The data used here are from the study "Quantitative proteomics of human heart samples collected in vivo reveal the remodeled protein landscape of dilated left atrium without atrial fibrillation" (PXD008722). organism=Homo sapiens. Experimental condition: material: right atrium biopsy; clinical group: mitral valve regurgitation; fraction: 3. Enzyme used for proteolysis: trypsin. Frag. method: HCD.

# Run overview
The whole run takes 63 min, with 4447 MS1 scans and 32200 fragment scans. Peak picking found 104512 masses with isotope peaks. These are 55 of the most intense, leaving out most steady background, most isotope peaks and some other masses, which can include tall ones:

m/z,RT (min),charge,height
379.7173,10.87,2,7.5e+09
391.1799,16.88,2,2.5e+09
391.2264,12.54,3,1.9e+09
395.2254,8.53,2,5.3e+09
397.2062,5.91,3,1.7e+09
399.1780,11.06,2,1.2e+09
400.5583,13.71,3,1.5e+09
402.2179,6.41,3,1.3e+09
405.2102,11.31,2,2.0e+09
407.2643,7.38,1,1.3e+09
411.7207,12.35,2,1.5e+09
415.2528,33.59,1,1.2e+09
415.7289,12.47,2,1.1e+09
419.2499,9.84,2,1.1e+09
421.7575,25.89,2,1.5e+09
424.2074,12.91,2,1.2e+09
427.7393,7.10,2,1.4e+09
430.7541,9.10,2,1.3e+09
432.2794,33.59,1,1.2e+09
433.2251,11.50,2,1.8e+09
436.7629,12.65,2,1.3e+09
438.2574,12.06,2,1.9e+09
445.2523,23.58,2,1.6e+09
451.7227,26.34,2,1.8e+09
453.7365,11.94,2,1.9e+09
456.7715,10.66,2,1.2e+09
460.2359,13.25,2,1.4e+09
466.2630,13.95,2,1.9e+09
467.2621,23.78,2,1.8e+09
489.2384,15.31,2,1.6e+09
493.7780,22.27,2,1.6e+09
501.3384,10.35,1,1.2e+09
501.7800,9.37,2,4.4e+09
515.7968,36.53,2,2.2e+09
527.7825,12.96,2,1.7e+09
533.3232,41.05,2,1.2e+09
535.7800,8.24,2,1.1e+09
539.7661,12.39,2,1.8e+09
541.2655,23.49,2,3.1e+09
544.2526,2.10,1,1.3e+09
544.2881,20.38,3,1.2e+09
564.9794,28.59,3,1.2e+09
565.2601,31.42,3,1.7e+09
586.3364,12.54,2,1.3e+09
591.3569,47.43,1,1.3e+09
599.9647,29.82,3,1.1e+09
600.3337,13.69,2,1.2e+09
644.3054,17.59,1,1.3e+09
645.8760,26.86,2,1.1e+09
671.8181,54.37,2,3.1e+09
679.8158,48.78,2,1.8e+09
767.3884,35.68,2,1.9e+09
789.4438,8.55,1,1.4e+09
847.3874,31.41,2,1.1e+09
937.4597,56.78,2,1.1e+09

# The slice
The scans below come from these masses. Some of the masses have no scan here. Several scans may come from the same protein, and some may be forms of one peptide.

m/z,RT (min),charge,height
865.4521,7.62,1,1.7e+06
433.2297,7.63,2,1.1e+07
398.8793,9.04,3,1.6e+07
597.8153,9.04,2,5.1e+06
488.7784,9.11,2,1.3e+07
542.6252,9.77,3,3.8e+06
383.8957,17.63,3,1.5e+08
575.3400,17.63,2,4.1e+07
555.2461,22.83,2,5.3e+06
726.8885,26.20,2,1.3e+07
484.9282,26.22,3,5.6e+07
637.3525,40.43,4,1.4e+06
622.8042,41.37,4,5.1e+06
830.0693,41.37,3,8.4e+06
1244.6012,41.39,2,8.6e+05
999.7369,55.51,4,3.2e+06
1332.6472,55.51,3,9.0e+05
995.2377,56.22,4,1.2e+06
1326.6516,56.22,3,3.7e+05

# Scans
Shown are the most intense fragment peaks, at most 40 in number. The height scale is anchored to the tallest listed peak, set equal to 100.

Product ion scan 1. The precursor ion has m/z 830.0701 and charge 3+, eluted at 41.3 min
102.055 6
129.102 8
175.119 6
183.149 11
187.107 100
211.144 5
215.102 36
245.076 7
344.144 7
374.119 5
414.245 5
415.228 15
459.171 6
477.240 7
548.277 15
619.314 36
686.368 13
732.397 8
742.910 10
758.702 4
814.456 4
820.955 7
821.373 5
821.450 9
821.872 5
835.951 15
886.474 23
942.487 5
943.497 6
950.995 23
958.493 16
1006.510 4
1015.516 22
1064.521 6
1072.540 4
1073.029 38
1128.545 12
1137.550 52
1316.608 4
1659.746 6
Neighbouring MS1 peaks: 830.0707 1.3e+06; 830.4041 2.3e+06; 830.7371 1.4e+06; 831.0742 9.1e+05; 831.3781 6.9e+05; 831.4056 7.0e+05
Putative peptide: DVEDEETWIREKEPIAASTNR
Conf.: 99%
Competing matches: none
Assigned peaks: 175.12 (y1), 477.24 (y4), 548.28 (y5), 619.31 (y6), 732.40 (y7), 415.23 (y8++), 958.49 (y9), 686.37 (y12++), 742.91 (y13++), 835.95 (y14++), 886.47 (y15++), 951.00 (y16++), 1015.52 (y17++), 1073.03 (y18++), 1137.55 (y19++), 758.70 (y19+++), 215.10 (b2), 344.14 (b3), 459.17 (b4), 1659.75 (b13), 942.49 (y16-NH3++), 1006.51 (y17-H2O++), 1064.52 (y18-NH3++), 1128.55 (y19-H2O++), 821.37 (b13-H2O++), 187.11 (a2), 183.15 (internal PI-CO), 211.14 (internal PI), 245.08 (internal ED), 374.12 (internal EDE), 414.25 (internal REK), 102.06 (Imm-E), 821.87 (b13-H2O++ 13C)

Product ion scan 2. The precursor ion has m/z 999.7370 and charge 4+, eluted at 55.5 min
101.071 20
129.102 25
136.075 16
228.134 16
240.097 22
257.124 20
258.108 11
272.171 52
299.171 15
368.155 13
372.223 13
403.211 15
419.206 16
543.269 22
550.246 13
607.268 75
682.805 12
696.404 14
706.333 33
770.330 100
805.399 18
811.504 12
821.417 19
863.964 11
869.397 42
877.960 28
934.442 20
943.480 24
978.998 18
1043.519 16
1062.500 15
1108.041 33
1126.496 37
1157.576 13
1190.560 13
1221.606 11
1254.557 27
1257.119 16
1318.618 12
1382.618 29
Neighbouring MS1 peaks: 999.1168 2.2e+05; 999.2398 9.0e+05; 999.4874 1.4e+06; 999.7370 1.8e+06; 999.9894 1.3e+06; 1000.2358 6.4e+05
Putative peptide: LKDINKVAEDLESEGLMAEEVQAVQQQEVYGMM(+15.99)PR isolated at M+2
Conf.: 55%
Competing matches: LKDINKVAEDLESEGLMAEEVQAVQQQEVYGM(+15.99)MPR isolated at M+2, probability 45%
The doubt is over which residue is modified.
Assigned peaks under the best match: 272.17 (y2), 419.21 (y3), 550.25 (y4), 607.27 (y5), 770.33 (y6), 869.40 (y7), 1126.50 (y9), 1254.56 (y10), 1382.62 (y11), 811.50 (b7), 821.42 (b15++), 877.96 (b16++), 943.48 (b17++), 979.00 (b18++), 1043.52 (b19++), 1108.04 (b20++), 1157.58 (b21++), 1221.61 (b22++), 1257.12 (b23++), 543.27 (y5-CH4SO), 706.33 (y6-CH4SO), 805.40 (y7-CH4SO), 934.44 (y8-CH4SO), 1062.50 (y9-CH4SO), 1190.56 (y10-CH4SO), 1318.62 (y11-CH4SO), 682.81 (y11-H2O++), 228.13 (internal IN), 240.10 (internal QE-H2O), 257.12 (internal QQ), 258.11 (internal QE), 299.17 (internal VQA), 101.07 (Imm-Q), 136.08 (Imm-Y)

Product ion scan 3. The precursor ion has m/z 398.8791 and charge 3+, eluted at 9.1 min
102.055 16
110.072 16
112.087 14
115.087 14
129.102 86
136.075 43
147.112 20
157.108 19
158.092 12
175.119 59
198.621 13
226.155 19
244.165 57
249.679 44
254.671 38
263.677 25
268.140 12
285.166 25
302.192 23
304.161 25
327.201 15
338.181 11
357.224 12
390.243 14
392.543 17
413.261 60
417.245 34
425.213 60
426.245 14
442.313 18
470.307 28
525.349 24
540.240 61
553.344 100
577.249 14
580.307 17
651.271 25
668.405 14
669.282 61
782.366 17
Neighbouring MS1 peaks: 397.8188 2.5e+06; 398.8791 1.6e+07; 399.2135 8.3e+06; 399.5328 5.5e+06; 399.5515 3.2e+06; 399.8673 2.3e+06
Putative peptide: RQKLEDSYR
Conf.: 99%
Competing matches: none
Assigned peaks: 175.12 (y1), 338.18 (y2), 425.21 (y3), 540.24 (y4), 669.28 (y5), 782.37 (y6), 304.16 (y7+++), 285.17 (b2), 413.26 (b3), 263.68 (b4++), 157.11 (y1-H2O), 158.09 (y1-NH3), 651.27 (y5-H2O), 268.14 (b2-NH3), 198.62 (b3-NH3++), 254.67 (b4-H2O++), 102.06 (Imm-E), 112.09 (Imm-R-NH3), 136.08 (Imm-Y)

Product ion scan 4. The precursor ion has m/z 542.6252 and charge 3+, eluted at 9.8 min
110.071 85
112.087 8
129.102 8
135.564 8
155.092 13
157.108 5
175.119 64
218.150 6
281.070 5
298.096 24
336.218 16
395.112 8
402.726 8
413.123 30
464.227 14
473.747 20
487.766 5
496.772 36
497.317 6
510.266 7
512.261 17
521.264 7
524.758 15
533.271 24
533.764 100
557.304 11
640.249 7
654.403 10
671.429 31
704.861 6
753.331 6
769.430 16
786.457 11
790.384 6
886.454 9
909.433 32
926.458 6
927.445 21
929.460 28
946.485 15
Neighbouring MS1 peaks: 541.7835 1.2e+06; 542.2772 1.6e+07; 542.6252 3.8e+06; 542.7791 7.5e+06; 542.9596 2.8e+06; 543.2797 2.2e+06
Putative peptide: ARLTDKHQSIEEAK
Conf.: 60%
Competing matches: anything else, probability 40%
Assigned peaks: 218.15 (y2), 557.30 (b5), 704.86 (b12++), 129.10 (y1-H2O), 402.73 (b7-H2O++), 510.27 (b9-H2O++), 110.07 (Imm-H), 112.09 (Imm-R-NH3)
Probable co-eluting peptide: HC(+57.02)DNLLRR, charge 2, m/z 542.28; its peaks: 175.12 (y1), 298.10 (b2), 413.12 (b3), 640.25 (b5), 671.43 (y5), 753.33 (b6), 786.46 (y6), 909.43 (b7), 946.49 (y7)

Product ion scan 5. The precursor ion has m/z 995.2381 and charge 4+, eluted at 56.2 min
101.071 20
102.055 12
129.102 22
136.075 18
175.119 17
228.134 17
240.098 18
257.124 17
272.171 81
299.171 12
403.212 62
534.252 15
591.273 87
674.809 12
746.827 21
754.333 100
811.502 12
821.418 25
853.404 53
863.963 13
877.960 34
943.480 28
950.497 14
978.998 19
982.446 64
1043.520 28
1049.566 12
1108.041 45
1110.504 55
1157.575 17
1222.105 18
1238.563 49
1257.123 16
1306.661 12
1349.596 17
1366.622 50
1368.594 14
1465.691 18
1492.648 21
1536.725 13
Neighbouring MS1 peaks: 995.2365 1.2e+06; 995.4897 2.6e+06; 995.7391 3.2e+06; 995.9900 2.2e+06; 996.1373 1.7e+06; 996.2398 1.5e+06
Putative peptide: LKDINKVAEDLESEGLMAEEVQAVQQQEVYGMMPR
Conf.: 98%
Competing matches: none
Assigned peaks: 175.12 (y1), 272.17 (y2), 403.21 (y3), 534.25 (y4), 591.27 (y5), 754.33 (y6), 853.40 (y7), 982.45 (y8), 1110.50 (y9), 1238.56 (y10), 1366.62 (y11), 1465.69 (y12), 1536.73 (y13), 811.50 (b7), 821.42 (b15++), 877.96 (b16++), 943.48 (b17++), 979.00 (b18++), 1043.52 (b19++), 1108.04 (b20++), 1157.58 (b21++), 1257.12 (b23++), 1306.66 (b24++), 1349.60 (y11-NH3), 674.81 (y11-H2O++), 228.13 (internal IN), 257.12 (internal QQ), 299.17 (internal VQA), 101.07 (Imm-Q), 102.06 (Imm-E), 136.08 (Imm-Y)

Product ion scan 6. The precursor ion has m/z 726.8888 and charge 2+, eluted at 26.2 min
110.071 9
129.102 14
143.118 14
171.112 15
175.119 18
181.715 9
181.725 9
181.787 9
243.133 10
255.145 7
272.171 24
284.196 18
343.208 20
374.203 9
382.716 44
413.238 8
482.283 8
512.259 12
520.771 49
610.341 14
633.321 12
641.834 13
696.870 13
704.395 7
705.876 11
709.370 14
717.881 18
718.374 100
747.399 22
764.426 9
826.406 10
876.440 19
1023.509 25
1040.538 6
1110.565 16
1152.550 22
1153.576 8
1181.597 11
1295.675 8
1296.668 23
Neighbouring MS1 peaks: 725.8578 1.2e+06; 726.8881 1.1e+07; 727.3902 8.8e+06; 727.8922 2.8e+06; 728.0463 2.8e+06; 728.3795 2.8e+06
Putative peptide: GLLEFEHQRAPR
Conf.: 99%
Competing matches: none
Assigned peaks: 175.12 (y1), 272.17 (y2), 343.21 (y3), 764.43 (y6), 382.72 (y6++), 1040.54 (y8), 520.77 (y8++), 641.83 (y10++), 171.11 (b2), 284.20 (b3), 413.24 (b4), 826.41 (b7), 1110.57 (b9), 1181.60 (b10), 255.15 (y2-NH3), 482.28 (y4-NH3), 610.34 (y5-NH3), 747.40 (y6-NH3), 374.20 (y6-NH3++), 876.44 (y7-NH3), 1023.51 (y8-NH3), 512.26 (y8-NH3++), 1152.55 (y9-NH3), 633.32 (y10-NH3++), 143.12 (a2), 717.88 (p-H2O++), 718.37 (p-NH3++), 243.13 (internal LE), 110.07 (Imm-H)

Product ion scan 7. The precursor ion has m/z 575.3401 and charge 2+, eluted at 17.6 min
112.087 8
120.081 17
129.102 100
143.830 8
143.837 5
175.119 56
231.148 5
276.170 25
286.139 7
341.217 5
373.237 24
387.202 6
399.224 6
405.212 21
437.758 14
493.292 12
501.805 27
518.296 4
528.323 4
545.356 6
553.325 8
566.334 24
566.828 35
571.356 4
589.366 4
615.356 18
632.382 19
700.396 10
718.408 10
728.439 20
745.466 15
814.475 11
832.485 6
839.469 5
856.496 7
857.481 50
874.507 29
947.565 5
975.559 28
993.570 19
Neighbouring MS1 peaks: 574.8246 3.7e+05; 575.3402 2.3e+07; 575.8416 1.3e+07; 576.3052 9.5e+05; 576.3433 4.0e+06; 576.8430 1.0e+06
Putative peptide: FKELSTLRR
Conf.: 99%
Competing matches: none
Assigned peaks: 175.12 (y1), 545.36 (y4), 632.38 (y5), 745.47 (y6), 373.24 (y6++), 874.51 (y7), 437.76 (y7++), 501.81 (y8++), 276.17 (b2), 405.21 (b3), 518.30 (b4), 975.56 (b8), 528.32 (y4-NH3), 615.36 (y5-NH3), 728.44 (y6-NH3), 856.50 (y7-H2O), 857.48 (y7-NH3), 493.29 (y8-NH3++), 387.20 (b3-H2O), 947.57 (a8), 566.33 (p-H2O++), 566.83 (p-NH3++), 112.09 (Imm-R-NH3), 120.08 (Imm-F)

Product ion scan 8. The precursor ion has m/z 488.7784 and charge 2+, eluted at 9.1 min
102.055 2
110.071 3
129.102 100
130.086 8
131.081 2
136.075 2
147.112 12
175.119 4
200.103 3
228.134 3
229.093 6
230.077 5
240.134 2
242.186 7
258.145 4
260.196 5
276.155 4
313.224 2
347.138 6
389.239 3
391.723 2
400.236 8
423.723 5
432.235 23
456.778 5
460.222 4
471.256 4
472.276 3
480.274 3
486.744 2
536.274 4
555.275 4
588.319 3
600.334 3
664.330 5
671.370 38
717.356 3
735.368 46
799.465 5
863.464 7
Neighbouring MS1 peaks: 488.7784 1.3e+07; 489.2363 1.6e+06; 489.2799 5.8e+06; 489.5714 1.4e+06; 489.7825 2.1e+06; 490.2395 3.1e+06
Putative peptide: LKAQM(+15.99)IEK
Conf.: 99%
Competing matches: none
Assigned peaks: 147.11 (y1), 276.16 (y2), 389.24 (y3), 536.27 (y4), 664.33 (y5), 735.37 (y6), 863.46 (y7), 432.24 (y7++), 242.19 (b2), 313.22 (b3), 588.32 (b5), 129.10 (y1-H2O), 130.09 (y1-NH3), 258.15 (y2-H2O), 472.28 (y4-CH4SO), 600.33 (y5-CH4SO), 671.37 (y6-CH4SO), 717.36 (y6-H2O), 799.47 (y7-CH4SO), 400.24 (y7-CH4SO++), 423.72 (y7-NH3++), 456.78 (p-CH4SO++), 347.14 (internal AQM(+15.99)), 460.22 (internal AQM(+15.99)I), 102.06 (Imm-E)

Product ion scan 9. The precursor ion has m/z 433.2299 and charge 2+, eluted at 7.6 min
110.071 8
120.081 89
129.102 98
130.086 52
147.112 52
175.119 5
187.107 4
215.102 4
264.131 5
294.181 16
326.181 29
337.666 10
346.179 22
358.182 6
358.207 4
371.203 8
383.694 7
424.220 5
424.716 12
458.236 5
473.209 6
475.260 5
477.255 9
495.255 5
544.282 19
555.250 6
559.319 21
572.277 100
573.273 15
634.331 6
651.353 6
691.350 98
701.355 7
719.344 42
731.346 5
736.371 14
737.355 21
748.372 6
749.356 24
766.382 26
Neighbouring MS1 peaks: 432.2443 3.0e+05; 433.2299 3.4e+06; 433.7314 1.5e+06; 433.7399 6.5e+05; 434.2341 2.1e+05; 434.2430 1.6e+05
Putative peptide: VDRSNFK
Conf.: 99%
Competing matches: none
Assigned peaks: 147.11 (y1), 294.18 (y2), 495.26 (y4), 651.35 (y5), 326.18 (y5++), 766.38 (y6), 383.69 (y6++), 215.10 (b2), 371.20 (b3), 458.24 (b4), 572.28 (b5), 719.34 (b6), 129.10 (y1-H2O), 130.09 (y1-NH3), 634.33 (y5-NH3), 748.37 (y6-H2O), 749.36 (y6-NH3), 555.25 (b5-NH3), 187.11 (a2), 544.28 (a5), 691.35 (a6), 424.22 (p-H2O++), 424.72 (p-NH3++), 358.18 (internal RSN), 473.21 (internal DRSN), 120.08 (Imm-F)

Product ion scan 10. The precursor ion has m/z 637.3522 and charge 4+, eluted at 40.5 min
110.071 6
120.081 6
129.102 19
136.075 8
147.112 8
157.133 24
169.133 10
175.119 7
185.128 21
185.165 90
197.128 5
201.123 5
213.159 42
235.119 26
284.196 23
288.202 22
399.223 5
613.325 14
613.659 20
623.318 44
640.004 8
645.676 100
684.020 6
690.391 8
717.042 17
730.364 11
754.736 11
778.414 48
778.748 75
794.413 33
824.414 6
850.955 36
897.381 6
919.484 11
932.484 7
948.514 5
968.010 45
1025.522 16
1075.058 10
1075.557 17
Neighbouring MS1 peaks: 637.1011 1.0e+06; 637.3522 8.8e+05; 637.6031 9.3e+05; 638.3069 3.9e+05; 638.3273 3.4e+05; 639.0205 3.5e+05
Putative peptide: LVAIVDPHIKVDSGYRVHEELR isolated at M+1
Conf.: 99%
Competing matches: none
Assigned peaks: 175.12 (y1), 288.20 (y2), 623.32 (y10++), 730.36 (y12++), 794.41 (y13++), 850.96 (y14++), 919.48 (y15++), 613.33 (y15+++), 968.01 (y16++), 645.68 (y16+++), 1025.52 (y17++), 684.02 (y17+++), 1075.06 (y18++), 717.04 (y18+++), 754.74 (y19+++), 778.41 (y20+++), 213.16 (b2), 284.20 (b3), 185.17 (a2), 157.13 (internal AI-CO), 185.13 (internal AI), 235.12 (internal PH), 399.22 (internal AIVD), 690.39 (internal PHIKVD), 110.07 (Imm-H), 136.08 (Imm-Y), 613.66 (y15+++ 13C), 778.75 (y20+++ 13C), 1075.56 (y18++ 13C)

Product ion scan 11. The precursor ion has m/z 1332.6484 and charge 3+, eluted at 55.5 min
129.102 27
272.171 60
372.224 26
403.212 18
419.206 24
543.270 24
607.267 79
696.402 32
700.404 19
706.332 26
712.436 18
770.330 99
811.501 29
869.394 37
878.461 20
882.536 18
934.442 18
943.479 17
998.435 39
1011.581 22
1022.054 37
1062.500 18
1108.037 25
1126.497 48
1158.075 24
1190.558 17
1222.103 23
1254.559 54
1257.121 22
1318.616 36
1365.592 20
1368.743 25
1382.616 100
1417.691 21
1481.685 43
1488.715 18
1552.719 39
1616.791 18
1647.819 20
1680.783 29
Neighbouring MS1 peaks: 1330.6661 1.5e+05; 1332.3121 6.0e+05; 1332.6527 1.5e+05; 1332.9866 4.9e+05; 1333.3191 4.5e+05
Putative peptide: LKDINKVAEDLESEGLMAEEVQAVQQQEVYGMM(+15.99)PR isolated at M+2
Conf.: 65%
Competing matches: LKDINKVAEDLESEGLMAEEVQAVQQQEVYGM(+15.99)MPR isolated at M+2, probability 35%
The doubt is over which residue is modified.
Assigned peaks under the best match: 272.17 (y2), 419.21 (y3), 607.27 (y5), 770.33 (y6), 869.39 (y7), 998.44 (y8), 1126.50 (y9), 1254.56 (y10), 1382.62 (y11), 1481.69 (y12), 1552.72 (y13), 1680.78 (y14), 712.44 (b6), 811.50 (b7), 882.54 (b8), 1011.58 (b9), 1368.74 (b12), 943.48 (b17++), 1108.04 (b20++), 1257.12 (b23++), 543.27 (y5-CH4SO), 706.33 (y6-CH4SO), 934.44 (y8-CH4SO), 1062.50 (y9-CH4SO), 1190.56 (y10-CH4SO), 1318.62 (y11-CH4SO), 1365.59 (y11-NH3), 1417.69 (y12-CH4SO), 1488.72 (y13-CH4SO), 1616.79 (y14-CH4SO)

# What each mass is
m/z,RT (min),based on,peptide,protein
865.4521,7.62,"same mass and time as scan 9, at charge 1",VDRSNFK,GANAB
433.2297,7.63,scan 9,VDRSNFK,GANAB
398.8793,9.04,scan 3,RQKLEDSYR,SPTAN1
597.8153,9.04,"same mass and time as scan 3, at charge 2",RQKLEDSYR,SPTAN1
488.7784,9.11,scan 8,LKAQM(+15.99)IEK,SPTAN1
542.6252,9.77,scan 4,ARLTDKHQSIEEAK (uncertain),"ROCK1, if the peptide is right"
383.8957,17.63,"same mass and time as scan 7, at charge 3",FKELSTLRR,SPTAN1
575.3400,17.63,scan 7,FKELSTLRR,SPTAN1
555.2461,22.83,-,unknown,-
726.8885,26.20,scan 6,GLLEFEHQRAPR,GANAB
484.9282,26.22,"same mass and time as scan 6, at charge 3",GLLEFEHQRAPR,GANAB
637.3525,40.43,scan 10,LVAIVDPHIKVDSGYRVHEELR isolated at M+1,GANAB
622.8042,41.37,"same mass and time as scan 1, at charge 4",DVEDEETWIREKEPIAASTNR,SPTAN1
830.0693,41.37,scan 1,DVEDEETWIREKEPIAASTNR,SPTAN1
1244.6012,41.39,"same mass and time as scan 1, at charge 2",DVEDEETWIREKEPIAASTNR,SPTAN1
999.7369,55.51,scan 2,LKDINKVAEDLESEGLMAEEVQAVQQQEVYGMM(+15.99)PR isolated at M+2 (site uncertain),SPTAN1
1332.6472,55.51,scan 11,LKDINKVAEDLESEGLMAEEVQAVQQQEVYGMM(+15.99)PR isolated at M+2 (site uncertain),SPTAN1
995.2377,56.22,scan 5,LKDINKVAEDLESEGLMAEEVQAVQQQEVYGMMPR,SPTAN1
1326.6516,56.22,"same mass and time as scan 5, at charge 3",LKDINKVAEDLESEGLMAEEVQAVQQQEVYGMMPR,SPTAN1

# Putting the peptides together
- Scans 1, 2, 3, 5, 7, 8 and 11: 5 peptides of Spectrin alpha chain, non-erythrocytic 1 (SPTAN1, Q13813). These scans cover residues 29-45, 792-812, 1147-1181 and 1536-1543 of its 2472 residues.
- Scans 6, 9 and 10: 3 peptides of Neutral alpha-glucosidase AB (GANAB, Q14697). These scans cover residues 33-39, 174-185 and 463-484 of its 944 residues.